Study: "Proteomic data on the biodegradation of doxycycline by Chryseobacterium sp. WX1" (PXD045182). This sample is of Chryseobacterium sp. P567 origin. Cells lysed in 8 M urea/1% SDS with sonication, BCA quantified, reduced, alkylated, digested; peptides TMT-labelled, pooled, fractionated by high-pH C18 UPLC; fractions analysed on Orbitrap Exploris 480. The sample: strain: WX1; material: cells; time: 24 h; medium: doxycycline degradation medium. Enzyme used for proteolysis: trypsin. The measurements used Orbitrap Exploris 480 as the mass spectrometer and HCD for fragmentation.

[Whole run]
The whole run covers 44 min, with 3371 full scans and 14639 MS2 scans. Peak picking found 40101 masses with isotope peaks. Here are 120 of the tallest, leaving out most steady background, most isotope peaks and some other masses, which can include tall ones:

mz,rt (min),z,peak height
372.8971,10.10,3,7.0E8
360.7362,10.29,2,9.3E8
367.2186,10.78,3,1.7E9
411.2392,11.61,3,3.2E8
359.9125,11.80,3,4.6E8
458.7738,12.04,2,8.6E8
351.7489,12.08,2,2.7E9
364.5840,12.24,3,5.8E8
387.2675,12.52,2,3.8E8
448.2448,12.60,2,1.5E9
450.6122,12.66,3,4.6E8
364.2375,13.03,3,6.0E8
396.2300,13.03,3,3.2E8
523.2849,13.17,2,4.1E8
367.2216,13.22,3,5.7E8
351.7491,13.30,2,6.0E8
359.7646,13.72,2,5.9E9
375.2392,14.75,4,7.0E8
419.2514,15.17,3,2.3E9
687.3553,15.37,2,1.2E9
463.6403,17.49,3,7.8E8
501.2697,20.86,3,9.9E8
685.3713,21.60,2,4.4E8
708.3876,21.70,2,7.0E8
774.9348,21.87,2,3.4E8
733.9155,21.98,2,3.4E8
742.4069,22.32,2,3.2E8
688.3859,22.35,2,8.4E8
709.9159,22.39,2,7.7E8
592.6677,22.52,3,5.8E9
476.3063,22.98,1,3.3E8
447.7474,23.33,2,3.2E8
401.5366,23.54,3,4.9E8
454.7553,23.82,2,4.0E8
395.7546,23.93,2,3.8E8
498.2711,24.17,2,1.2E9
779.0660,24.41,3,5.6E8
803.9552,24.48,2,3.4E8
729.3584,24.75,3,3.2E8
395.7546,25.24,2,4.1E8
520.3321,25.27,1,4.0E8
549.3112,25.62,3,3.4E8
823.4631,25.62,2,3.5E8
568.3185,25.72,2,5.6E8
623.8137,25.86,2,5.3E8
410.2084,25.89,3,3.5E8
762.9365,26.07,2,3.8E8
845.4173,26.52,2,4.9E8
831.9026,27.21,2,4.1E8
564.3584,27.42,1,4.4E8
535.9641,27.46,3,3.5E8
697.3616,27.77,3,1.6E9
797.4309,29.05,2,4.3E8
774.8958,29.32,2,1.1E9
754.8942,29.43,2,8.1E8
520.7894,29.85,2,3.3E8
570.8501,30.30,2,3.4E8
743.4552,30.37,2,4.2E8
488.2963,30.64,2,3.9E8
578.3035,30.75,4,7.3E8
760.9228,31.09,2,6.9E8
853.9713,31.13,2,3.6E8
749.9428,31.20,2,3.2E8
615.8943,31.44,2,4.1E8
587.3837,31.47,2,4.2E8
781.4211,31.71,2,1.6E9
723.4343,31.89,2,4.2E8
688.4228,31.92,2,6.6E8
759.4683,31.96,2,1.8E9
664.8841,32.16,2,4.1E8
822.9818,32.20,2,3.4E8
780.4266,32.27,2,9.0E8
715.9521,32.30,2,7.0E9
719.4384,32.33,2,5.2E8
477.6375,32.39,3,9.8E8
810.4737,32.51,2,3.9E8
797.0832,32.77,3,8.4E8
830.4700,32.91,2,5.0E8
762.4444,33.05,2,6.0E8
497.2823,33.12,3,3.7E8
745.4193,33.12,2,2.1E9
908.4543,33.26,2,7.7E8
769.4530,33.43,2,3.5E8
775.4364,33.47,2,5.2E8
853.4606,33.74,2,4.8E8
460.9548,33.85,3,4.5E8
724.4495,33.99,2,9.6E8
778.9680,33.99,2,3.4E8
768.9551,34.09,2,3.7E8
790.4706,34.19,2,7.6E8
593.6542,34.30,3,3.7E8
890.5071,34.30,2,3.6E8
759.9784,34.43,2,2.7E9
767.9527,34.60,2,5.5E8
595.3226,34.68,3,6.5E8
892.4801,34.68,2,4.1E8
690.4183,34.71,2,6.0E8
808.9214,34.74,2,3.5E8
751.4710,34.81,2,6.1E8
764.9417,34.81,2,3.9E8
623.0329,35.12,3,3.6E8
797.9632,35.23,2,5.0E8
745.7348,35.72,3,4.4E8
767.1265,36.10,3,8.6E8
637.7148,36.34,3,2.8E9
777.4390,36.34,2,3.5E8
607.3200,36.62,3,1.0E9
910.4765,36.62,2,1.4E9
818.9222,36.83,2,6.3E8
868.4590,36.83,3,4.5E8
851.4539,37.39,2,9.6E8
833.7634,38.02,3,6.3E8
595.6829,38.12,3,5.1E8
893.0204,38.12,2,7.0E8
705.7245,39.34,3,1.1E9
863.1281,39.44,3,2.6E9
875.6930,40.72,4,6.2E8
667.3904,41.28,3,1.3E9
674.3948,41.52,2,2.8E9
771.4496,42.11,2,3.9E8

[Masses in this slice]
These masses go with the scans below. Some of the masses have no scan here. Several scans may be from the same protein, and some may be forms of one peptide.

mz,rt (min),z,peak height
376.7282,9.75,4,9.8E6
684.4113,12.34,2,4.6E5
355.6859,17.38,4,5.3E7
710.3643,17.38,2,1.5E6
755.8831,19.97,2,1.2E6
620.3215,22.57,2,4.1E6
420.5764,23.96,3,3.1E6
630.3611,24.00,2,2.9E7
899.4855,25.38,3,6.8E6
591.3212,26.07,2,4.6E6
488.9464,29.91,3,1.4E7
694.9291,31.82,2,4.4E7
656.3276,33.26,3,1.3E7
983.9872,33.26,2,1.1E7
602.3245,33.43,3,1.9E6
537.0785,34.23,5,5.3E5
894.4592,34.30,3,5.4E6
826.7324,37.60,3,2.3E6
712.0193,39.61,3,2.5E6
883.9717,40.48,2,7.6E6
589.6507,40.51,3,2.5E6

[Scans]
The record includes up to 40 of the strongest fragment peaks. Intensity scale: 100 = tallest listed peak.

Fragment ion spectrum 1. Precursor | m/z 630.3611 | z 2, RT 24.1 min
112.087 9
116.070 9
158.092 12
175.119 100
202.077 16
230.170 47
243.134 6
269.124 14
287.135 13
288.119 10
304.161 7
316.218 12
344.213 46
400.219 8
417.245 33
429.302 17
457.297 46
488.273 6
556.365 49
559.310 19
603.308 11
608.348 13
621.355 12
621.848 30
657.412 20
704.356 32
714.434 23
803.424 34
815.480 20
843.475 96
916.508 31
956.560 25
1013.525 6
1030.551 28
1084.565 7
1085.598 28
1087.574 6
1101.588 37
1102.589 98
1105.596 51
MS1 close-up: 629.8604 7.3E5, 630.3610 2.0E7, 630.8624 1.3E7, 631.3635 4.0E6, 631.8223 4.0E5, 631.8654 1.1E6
Suggested sequence: [TMT6plex]-NLVTGEIER, 0.99
From: succinate dehydrogenase (EU348_02085, A0A411DI48, Chryseobacterium indologenes)
Peak identities: 175.119 = y1 | 304.161 = y2 | 417.245 = y3 | 603.308 = y5 | 704.356 = y6 | 803.424 = y7 | 916.508 = y8 | 344.213 = b1 | 457.297 = b2 | 556.365 = b3 | 657.412 = b4 | 714.434 = b5 | 843.475 = b6 | 956.560 = b7 | 1085.598 = b8 | 158.092 = y1-NH3 | 287.135 = y2-NH3 | 400.219 = y3-NH3 | 316.218 = a1 | 429.302 = a2 | 815.480 = a6 | 621.355 = prec-H2O(2+) | 621.848 = prec-NH3(2+) | 243.134 = EI internal | 288.119 = TGE internal | 112.087 = imm. R-NH3 | 230.170 = tag ion

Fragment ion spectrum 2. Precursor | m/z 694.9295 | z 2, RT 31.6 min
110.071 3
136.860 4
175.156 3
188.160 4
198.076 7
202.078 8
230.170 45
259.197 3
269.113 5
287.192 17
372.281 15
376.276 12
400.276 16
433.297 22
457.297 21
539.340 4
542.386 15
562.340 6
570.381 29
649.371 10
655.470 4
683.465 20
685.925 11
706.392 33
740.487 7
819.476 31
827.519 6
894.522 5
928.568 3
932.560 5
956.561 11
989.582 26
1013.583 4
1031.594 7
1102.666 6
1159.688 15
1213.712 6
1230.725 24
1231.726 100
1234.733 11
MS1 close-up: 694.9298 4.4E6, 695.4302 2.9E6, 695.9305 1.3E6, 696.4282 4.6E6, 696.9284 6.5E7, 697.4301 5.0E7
Suggested sequence: [TMT6plex]-GIGILGSQ[Deamidated]GK[TMT6plex], 0.99
From: PDZ domain-containing protein (EU348_12490, A0A411DNM0, Chryseobacterium indologenes)
Peak identities: 376.276 = y1 | 433.297 = y2 | 562.340 = y3 | 649.371 = y4 | 706.392 = y5 | 819.476 = y6 | 932.560 = y7 | 989.582 = y8 | 1102.666 = y9 | 287.192 = b1 | 400.276 = b2 | 457.297 = b3 | 570.381 = b4 | 683.465 = b5 | 740.487 = b6 | 827.519 = b7 | 956.561 = b8 | 1013.583 = b9 | 259.197 = a1 | 372.281 = a2 | 542.386 = a4 | 655.470 = a5 | 928.568 = a8 | 685.925 = prec-H2O(2+) | 230.170 = tag ion

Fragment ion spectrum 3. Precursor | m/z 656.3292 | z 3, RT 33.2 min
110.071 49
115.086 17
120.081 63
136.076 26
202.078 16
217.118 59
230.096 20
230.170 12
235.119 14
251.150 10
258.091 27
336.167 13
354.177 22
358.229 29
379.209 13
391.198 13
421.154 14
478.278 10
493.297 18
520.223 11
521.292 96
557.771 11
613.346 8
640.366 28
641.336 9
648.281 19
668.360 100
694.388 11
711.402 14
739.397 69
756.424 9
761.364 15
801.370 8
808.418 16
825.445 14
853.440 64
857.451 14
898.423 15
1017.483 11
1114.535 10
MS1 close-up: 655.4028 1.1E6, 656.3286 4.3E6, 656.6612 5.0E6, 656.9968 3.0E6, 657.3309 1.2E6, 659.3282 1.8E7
Suggested sequence: [TMT6plex]-GAYFANPC[Carbamidomethyl]YVQIHPT, 0.99
From: succinate dehydrogenase (EU348_02085, A0A411DI48, Chryseobacterium indologenes)
Peak identities: 217.118 = y2 | 354.177 = y3 | 694.388 = y6 | 857.451 = y7 | 1017.483 = y8 | 1114.535 = y9 | 557.771 = y9(2+) | 358.229 = b2 | 521.292 = b3 | 668.360 = b4 | 739.397 = b5 | 853.440 = b6 | 336.167 = y3-H2O | 493.297 = a3 | 640.366 = a4 | 711.402 = a5 | 825.445 = a6 | 230.096 = PC[Carbamidomethyl]-CO internal | 235.119 = HP internal | 251.150 = IH internal | 258.091 = PC[Carbamidomethyl] internal | 379.209 = QIH internal | 391.198 = YVQ internal | 421.154 = PC[Carbamidomethyl]Y internal | 478.278 = VQIH internal | 520.223 = PC[Carbamidomethyl]YV internal | 648.281 = PC[Carbamidomethyl]YVQ internal | 761.364 = PC[Carbamidomethyl]YVQI internal | 110.071 = imm. H | 120.081 = imm. F | 136.076 = imm. Y | 230.170 = tag ion

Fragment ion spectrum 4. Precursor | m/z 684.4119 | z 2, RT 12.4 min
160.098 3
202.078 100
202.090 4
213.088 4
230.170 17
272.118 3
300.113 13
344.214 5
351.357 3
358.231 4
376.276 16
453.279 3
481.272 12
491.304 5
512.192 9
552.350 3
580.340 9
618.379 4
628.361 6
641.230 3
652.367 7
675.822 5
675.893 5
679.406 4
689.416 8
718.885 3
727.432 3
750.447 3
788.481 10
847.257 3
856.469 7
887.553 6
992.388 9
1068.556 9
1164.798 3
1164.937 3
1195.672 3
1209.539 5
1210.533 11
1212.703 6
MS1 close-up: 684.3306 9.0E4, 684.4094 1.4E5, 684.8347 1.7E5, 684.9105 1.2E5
Suggested sequence: [TMT6plex]-NHVVAGANK[TMT6plex], 0.99
From: PDZ domain-containing protein (EU348_12490, A0A411DNM0, Chryseobacterium indologenes)
Peak identities: 376.276 = y1 | 618.379 = y4 | 689.416 = y5 | 788.481 = y6 | 887.553 = y7 | 344.214 = b1 | 481.272 = b2 | 580.340 = b3 | 679.406 = b4 | 750.447 = b5 | 453.279 = a2 | 552.350 = a3 | 675.893 = prec-NH3(2+) | 230.170 = tag ion

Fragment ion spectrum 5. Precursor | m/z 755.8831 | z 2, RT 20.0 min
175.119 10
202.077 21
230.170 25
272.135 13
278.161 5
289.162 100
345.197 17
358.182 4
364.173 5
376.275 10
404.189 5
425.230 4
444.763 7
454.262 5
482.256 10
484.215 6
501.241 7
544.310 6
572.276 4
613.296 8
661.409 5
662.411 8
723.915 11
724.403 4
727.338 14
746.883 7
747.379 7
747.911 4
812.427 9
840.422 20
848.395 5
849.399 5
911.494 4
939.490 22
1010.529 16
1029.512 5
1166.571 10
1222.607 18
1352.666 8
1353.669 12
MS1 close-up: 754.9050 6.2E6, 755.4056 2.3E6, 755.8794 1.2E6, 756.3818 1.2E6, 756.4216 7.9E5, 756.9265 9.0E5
Suggested sequence: [TMT6plex]-DHMNLVAPN[Deamidated]NR, 0.99
From: succinate dehydrogenase (EU348_02085, A0A411DI48, Chryseobacterium indologenes)
Peak identities: 175.119 = y1 | 289.162 = y2 | 404.189 = y3 | 501.241 = y4 | 572.276 = y5 | 1029.512 = y9 | 1166.571 = y10 | 345.197 = b1 | 482.256 = b2 | 613.296 = b3 | 727.338 = b4 | 840.422 = b5 | 939.490 = b6 | 1010.529 = b7 | 1222.607 = b9 | 272.135 = y2-NH3 | 484.215 = y4-NH3 | 454.262 = a2 | 812.427 = a5 | 911.494 = a6 | 746.883 = prec-H2O(2+) | 230.170 = tag ion | 747.379 = prec-H2O(2+)+i

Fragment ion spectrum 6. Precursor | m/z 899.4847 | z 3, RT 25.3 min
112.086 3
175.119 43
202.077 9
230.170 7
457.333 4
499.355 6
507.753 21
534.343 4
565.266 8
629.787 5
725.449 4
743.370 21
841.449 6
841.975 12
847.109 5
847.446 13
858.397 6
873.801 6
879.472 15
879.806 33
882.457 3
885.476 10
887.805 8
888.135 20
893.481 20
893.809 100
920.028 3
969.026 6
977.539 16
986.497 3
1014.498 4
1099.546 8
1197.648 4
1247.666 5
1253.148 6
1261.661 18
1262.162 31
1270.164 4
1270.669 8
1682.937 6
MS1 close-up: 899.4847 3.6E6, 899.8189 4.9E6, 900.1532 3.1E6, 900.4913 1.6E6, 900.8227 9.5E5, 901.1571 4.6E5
Suggested sequence: [TMT6plex]-LRPENIK[TMT6plex]EEDRDYYLER, 0.99
From: succinate dehydrogenase (EU348_02085, A0A411DI48, Chryseobacterium indologenes)
Peak identities: 175.119 = y1 | 743.370 = y5 | 858.397 = y6 | 1014.498 = y7 | 507.753 = y7(2+) | 565.266 = y8(2+) | 629.787 = y9(2+) | 986.497 = y13(2+) | 1099.546 = y15(2+) | 499.355 = b2 | 725.449 = b4 | 1682.937 = b10 | 841.975 = b10(2+) | 920.028 = b11(2+) | 977.539 = b12(2+) | 1261.661 = b16(2+) | 969.026 = b12-NH3(2+) | 1253.148 = b16-NH3(2+) | 893.481 = prec-H2O(3+) | 893.809 = prec-NH3(3+) | 112.086 = imm. R-NH3 | 230.170 = tag ion | 1262.162 = b16(2+)+i

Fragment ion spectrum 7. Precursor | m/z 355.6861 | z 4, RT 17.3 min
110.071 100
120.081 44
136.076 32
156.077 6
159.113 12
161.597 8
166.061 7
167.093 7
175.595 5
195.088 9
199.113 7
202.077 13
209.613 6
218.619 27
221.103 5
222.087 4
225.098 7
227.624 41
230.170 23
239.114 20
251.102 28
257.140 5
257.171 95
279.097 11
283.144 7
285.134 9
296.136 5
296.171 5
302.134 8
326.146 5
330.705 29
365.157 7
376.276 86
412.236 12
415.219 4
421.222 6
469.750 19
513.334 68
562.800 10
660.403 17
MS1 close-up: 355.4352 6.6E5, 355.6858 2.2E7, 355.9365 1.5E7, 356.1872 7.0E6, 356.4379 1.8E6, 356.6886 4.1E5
Suggested sequence: GTHSVDYFHK[TMT6plex], 0.99
From: succinate dehydrogenase (EU348_02085, A0A411DI48, Chryseobacterium indologenes)
Peak identities: 376.276 = y1 | 513.334 = y2 | 257.171 = y2(2+) | 660.403 = y3 | 330.705 = y3(2+) | 412.236 = y4(2+) | 469.750 = y5(2+) | 562.800 = y7(2+) | 421.222 = y8(3+) | 296.136 = b3 | 365.157 = b4-H2O | 221.103 = TH-H2O internal | 225.098 = HS internal | 239.114 = TH internal | 251.102 = DY-CO internal | 257.140 = FH-CO internal | 279.097 = DY internal | 285.134 = FH internal | 302.134 = SVD internal | 326.146 = THS internal | 110.071 = imm. H | 120.081 = imm. F | 136.076 = imm. Y | 230.170 = tag ion

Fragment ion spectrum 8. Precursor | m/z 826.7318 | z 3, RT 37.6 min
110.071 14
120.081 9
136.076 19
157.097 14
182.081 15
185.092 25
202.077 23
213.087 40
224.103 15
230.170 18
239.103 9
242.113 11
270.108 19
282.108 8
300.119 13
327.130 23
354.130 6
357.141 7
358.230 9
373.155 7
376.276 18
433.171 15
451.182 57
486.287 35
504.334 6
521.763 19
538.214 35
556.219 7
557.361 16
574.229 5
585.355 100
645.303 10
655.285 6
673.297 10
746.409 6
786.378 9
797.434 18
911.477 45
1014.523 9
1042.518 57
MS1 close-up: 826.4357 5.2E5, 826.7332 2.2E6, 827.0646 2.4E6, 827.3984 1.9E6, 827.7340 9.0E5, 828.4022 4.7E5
Suggested sequence: [TMT6plex]-QQVPDNMPSGMGSGVIISPDGY, 0.99
From: PDZ domain-containing protein (EU348_12490, A0A411DNM0, Chryseobacterium indologenes)
Peak identities: 182.081 = y1 | 239.103 = y2 | 354.130 = y3 | 451.182 = y4 | 538.214 = y5 | 358.230 = b1 | 486.287 = b2 | 585.355 = b3 | 797.434 = b5 | 911.477 = b6 | 1042.518 = b7 | 433.171 = y4-H2O | 557.361 = a3 | 1014.523 = a7 | 157.097 = GV internal | 185.092 = PS internal | 213.087 = PD internal | 224.103 = PSG-H2O internal | 242.113 = PSG internal | 270.108 = PDG internal | 282.108 = SPD-H2O internal | 300.119 = SPD internal | 327.130 = PDN internal | 357.141 = SPDG internal | 373.155 = MPSG internal | 136.076 = imm. Y | 230.170 = tag ion

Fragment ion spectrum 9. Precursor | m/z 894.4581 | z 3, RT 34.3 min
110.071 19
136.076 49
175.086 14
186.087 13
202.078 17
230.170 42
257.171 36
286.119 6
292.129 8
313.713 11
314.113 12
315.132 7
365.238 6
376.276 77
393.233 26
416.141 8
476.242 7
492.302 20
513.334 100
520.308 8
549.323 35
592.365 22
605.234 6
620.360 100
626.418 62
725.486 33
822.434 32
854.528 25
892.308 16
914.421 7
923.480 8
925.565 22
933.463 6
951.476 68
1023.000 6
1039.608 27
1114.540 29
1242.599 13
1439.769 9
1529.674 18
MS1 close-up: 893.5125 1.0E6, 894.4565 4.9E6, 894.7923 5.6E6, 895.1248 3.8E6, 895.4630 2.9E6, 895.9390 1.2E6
Suggested sequence: [TMT6plex]-YVGAW[Oxidation]EYQGDDINAEVLHK[TMT6plex], 0.90
From: succinate dehydrogenase (EU348_02085, A0A411DI48, Chryseobacterium indologenes)
Peak identities: 376.276 = y1 | 513.334 = y2 | 257.171 = y2(2+) | 626.418 = y3 | 313.713 = y3(2+) | 725.486 = y4 | 854.528 = y5 | 925.565 = y6 | 1039.608 = y7 | 520.308 = y7(2+) | 1439.769 = y11 | 393.233 = b1 | 492.302 = b2 | 549.323 = b3 | 620.360 = b4 | 822.434 = b5 | 951.476 = b6 | 1114.540 = b7 | 1242.599 = b8 | 1529.674 = b11 | 1023.000 = y15-NH3(2+) | 933.463 = b6-H2O | 365.238 = a1 | 592.365 = a4 | 923.480 = a6 | 186.087 = QG internal | 292.129 = YQ internal | 315.132 = NAE internal | 416.141 = QGDD internal | 110.071 = imm. H | 136.076 = imm. Y | 230.170 = tag ion

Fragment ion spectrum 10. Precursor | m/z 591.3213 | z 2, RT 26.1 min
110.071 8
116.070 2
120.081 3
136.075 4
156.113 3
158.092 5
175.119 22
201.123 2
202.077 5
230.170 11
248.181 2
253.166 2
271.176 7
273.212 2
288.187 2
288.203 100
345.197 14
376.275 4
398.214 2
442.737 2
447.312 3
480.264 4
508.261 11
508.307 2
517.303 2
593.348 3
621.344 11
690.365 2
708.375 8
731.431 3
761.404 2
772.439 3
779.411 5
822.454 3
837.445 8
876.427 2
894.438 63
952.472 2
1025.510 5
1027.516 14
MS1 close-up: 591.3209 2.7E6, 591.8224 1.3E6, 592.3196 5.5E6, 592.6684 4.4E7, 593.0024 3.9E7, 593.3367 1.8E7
Suggested sequence: [TMT6plex]-DYLSADIR, 0.99
From: succinate dehydrogenase (EU348_02085, A0A411DI48, Chryseobacterium indologenes)
Peak identities: 175.119 = y1 | 288.203 = y2 | 837.445 = y7 | 345.197 = b1 | 508.261 = b2 | 621.344 = b3 | 708.375 = b4 | 779.411 = b5 | 894.438 = b6 | 158.092 = y1-NH3 | 271.176 = y2-NH3 | 690.365 = b4-H2O | 761.404 = b5-H2O | 876.427 = b6-H2O | 480.264 = a2 | 593.348 = a3 | 201.123 = LS internal | 136.075 = imm. Y | 230.170 = tag ion

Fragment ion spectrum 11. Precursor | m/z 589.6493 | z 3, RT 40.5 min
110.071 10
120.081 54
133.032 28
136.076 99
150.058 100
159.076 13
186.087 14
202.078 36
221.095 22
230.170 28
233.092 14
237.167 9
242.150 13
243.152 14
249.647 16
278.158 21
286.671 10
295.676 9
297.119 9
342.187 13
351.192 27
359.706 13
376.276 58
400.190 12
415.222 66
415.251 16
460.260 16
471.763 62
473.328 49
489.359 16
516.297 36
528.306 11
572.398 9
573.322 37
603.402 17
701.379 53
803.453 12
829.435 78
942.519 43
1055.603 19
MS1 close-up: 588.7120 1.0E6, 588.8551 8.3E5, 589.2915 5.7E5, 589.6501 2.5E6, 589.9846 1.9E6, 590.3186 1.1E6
Suggested sequence: [TMT6plex]-GQTGQQLLLGAYSAM, 0.99
From: succinate dehydrogenase (EU348_02085, A0A411DI48, Chryseobacterium indologenes)
Peak identities: 150.058 = y1 | 221.095 = y2 | 415.251 = b2 | 516.297 = b3 | 573.322 = b4 | 701.379 = b5 | 829.435 = b6 | 942.519 = b7 | 1055.603 = b8 | 159.076 = TG internal | 186.087 = GQ internal | 242.150 = QL internal | 136.076 = imm. Y | 230.170 = tag ion

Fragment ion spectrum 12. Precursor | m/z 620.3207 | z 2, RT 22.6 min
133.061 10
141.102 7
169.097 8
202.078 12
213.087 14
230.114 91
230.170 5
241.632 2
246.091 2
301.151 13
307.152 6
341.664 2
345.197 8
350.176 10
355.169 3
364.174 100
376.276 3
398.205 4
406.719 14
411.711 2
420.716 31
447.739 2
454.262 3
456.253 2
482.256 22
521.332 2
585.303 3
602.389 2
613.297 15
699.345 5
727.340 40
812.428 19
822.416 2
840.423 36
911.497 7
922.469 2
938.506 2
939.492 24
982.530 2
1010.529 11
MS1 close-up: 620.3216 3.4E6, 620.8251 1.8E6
Relative to scan 5, this peptide measures about 271.12 Da lighter. The peaks in common include that scan's b1, b2, b3, b4, b5, b6 and b7. Shifted by that mass: that scan's y3 to 133.061 (y1 here), y4 to 230.114 (y2 here), y5 to 301.151 (y3 here).
Suggested sequence: [TMT6plex]-DHMNLVAPN, 0.99
From: succinate dehydrogenase (EU348_02085, A0A411DI48, Chryseobacterium indologenes)
Peak identities: 133.061 = y1 | 230.114 = y2 | 301.151 = y3 | 345.197 = b1 | 482.256 = b2 | 613.297 = b3 | 727.340 = b4 | 364.174 = b4(2+) | 840.423 = b5 | 420.716 = b5(2+) | 939.492 = b6 | 1010.529 = b7 | 213.087 = y2-NH3 | 355.169 = b4-H2O(2+) | 822.416 = b5-H2O | 411.711 = b5-H2O(2+) | 922.469 = b6-NH3 | 454.262 = a2 | 585.303 = a3 | 699.345 = a4 | 812.428 = a5 | 911.497 = a6 | 982.530 = a7 | 141.102 = AP-CO internal | 169.097 = AP internal | 246.091 = MN internal | 230.170 = tag ion

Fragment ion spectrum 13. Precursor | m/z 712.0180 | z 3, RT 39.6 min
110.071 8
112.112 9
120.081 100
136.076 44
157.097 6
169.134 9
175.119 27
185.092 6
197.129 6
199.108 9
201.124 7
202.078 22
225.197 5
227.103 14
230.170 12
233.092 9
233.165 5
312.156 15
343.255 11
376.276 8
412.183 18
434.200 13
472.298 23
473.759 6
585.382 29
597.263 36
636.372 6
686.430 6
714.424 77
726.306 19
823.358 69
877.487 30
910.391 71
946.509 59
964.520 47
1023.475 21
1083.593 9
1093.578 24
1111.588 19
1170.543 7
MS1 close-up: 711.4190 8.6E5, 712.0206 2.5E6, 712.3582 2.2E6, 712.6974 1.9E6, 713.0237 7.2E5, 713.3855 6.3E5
Suggested sequence: [TMT6plex]-IEIEYSFISPEYGSDR, 0.90
From: M1 family peptidase (EU348_19920, A0A411DSL7, Chryseobacterium indologenes)
Peak identities: 175.119 = y1 | 434.200 = y4 | 597.263 = y5 | 726.306 = y6 | 823.358 = y7 | 412.183 = y7(2+) | 910.391 = y8 | 1023.475 = y9 | 1170.543 = y10 | 343.255 = b1 | 472.298 = b2 | 585.382 = b3 | 714.424 = b4 | 877.487 = b5 | 964.520 = b6 | 1111.588 = b7 | 946.509 = b6-H2O | 1093.578 = b7-H2O | 686.430 = a4 | 1083.593 = a7 | 157.097 = SP-CO internal | 185.092 = SP internal | 199.108 = PE-CO internal | 201.124 = IS internal | 227.103 = PE internal | 120.081 = imm. F | 136.076 = imm. Y | 230.170 = tag ion

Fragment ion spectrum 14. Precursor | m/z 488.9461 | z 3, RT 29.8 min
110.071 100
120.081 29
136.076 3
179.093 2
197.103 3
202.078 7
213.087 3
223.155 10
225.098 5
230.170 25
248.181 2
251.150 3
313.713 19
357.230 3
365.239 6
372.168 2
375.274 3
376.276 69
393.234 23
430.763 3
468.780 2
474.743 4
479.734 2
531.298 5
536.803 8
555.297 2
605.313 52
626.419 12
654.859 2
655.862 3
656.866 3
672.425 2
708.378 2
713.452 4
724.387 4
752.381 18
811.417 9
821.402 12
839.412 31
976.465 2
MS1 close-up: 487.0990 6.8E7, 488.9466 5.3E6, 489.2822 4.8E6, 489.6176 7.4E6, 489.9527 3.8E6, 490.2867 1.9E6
Suggested sequence: [TMT6plex]-YPDFSHIK[TMT6plex], 0.99
From: PepSY domain-containing protein (EG352_14395, A0AAD0YX31, Chryseobacterium indologenes)
Peak identities: 376.276 = y1 | 626.419 = y3 | 313.713 = y3(2+) | 713.452 = y4 | 357.230 = y4(2+) | 430.763 = y5(2+) | 536.803 = y7(2+) | 393.234 = b1 | 605.313 = b3 | 752.381 = b4 | 839.412 = b5 | 976.465 = b6 | 821.402 = b5-H2O | 479.734 = b6-H2O(2+) | 365.239 = a1 | 724.387 = a4 | 811.417 = a5 | 197.103 = SH-CO internal | 213.087 = PD internal | 223.155 = HI-CO internal | 225.098 = SH internal | 251.150 = HI internal | 372.168 = FSH internal | 110.071 = imm. H | 120.081 = imm. F | 136.076 = imm. Y | 230.170 = tag ion

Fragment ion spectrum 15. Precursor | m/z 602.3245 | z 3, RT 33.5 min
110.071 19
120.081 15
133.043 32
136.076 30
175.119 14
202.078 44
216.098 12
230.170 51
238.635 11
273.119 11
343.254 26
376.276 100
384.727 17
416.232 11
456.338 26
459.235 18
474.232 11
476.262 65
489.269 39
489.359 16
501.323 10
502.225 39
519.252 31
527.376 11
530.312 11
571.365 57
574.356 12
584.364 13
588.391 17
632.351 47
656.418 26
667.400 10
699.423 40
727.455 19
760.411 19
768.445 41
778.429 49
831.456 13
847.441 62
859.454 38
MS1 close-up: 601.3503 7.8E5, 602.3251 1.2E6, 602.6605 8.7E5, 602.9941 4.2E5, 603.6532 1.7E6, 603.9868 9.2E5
Suggested sequence: [TMT6plex]-IIDQC[Carbamidomethyl]VSQGVPFGR, 0.99
From: succinate dehydrogenase (EU348_02085, A0A411DI48, Chryseobacterium indologenes)
Peak identities: 175.119 = y1 | 476.262 = y4 | 238.635 = y4(2+) | 632.351 = y6 | 760.411 = y7 | 847.441 = y8 | 343.254 = b1 | 456.338 = b2 | 571.365 = b3 | 699.423 = b4 | 859.454 = b5 | 459.235 = y4-NH3 | 831.456 = a5 | 273.119 = SQG internal | 120.081 = imm. F | 133.043 = imm. C(cam) | 230.170 = tag ion

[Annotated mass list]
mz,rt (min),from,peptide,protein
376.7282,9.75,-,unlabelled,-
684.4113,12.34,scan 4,[TMT6plex]-NHVVAGANK[TMT6plex],PDZ domain-containing protein (A0A411DNM0)
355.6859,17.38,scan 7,GTHSVDYFHK[TMT6plex],succinate dehydrogenase (A0A411DI48)
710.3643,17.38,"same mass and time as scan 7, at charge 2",GTHSVDYFHK[TMT6plex],succinate dehydrogenase (A0A411DI48)
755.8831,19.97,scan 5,[TMT6plex]-DHMNLVAPN[Deamidated]NR,succinate dehydrogenase (A0A411DI48)
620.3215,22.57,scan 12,[TMT6plex]-DHMNLVAPN,succinate dehydrogenase (A0A411DI48)
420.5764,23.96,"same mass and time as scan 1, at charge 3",[TMT6plex]-NLVTGEIER,succinate dehydrogenase (A0A411DI48)
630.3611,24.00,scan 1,[TMT6plex]-NLVTGEIER,succinate dehydrogenase (A0A411DI48)
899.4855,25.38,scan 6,[TMT6plex]-LRPENIK[TMT6plex]EEDRDYYLER,succinate dehydrogenase (A0A411DI48)
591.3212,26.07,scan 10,[TMT6plex]-DYLSADIR,succinate dehydrogenase (A0A411DI48)
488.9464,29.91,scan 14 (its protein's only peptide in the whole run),[TMT6plex]-YPDFSHIK[TMT6plex],PepSY domain-containing protein (A0AAD0YX31) (rests on one peptide)
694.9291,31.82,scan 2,[TMT6plex]-GIGILGSQ[Deamidated]GK[TMT6plex],PDZ domain-containing protein (A0A411DNM0)
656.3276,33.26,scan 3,[TMT6plex]-GAYFANPC[Carbamidomethyl]YVQIHPT,succinate dehydrogenase (A0A411DI48)
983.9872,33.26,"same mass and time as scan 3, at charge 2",[TMT6plex]-GAYFANPC[Carbamidomethyl]YVQIHPT,succinate dehydrogenase (A0A411DI48)
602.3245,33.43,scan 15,[TMT6plex]-IIDQC[Carbamidomethyl]VSQGVPFGR,succinate dehydrogenase (A0A411DI48)
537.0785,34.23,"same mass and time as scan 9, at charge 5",[TMT6plex]-YVGAW[Oxidation]EYQGDDINAEVLHK[TMT6plex],succinate dehydrogenase (A0A411DI48)
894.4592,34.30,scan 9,[TMT6plex]-YVGAW[Oxidation]EYQGDDINAEVLHK[TMT6plex],succinate dehydrogenase (A0A411DI48)
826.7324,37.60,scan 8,[TMT6plex]-QQVPDNMPSGMGSGVIISPDGY,PDZ domain-containing protein (A0A411DNM0)
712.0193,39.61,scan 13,[TMT6plex]-IEIEYSFISPEYGSDR,M1 family peptidase (A0A411DSL7)
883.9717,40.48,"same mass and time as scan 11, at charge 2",[TMT6plex]-GQTGQQLLLGAYSAM,succinate dehydrogenase (A0A411DI48)
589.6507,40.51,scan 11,[TMT6plex]-GQTGQQLLLGAYSAM,succinate dehydrogenase (A0A411DI48)

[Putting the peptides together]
- Scans 1, 3, 5, 6, 7, 9, 10, 11, 12 and 15: 10 peptides of succinate dehydrogenase (EU348_02085, A0A411DI48, Chryseobacterium indologenes). These scans cover residues 22-32, 124-137, 161-175, 209-217, 255-269, 311-327, 489-496, 526-535 and 636-654 of its 670 residues.
- Scans 2, 4 and 8: 3 peptides of PDZ domain-containing protein (EU348_12490, A0A411DNM0, Chryseobacterium indologenes). These scans cover residues 111-132, 137-145 and 220-229 of its 508 residues.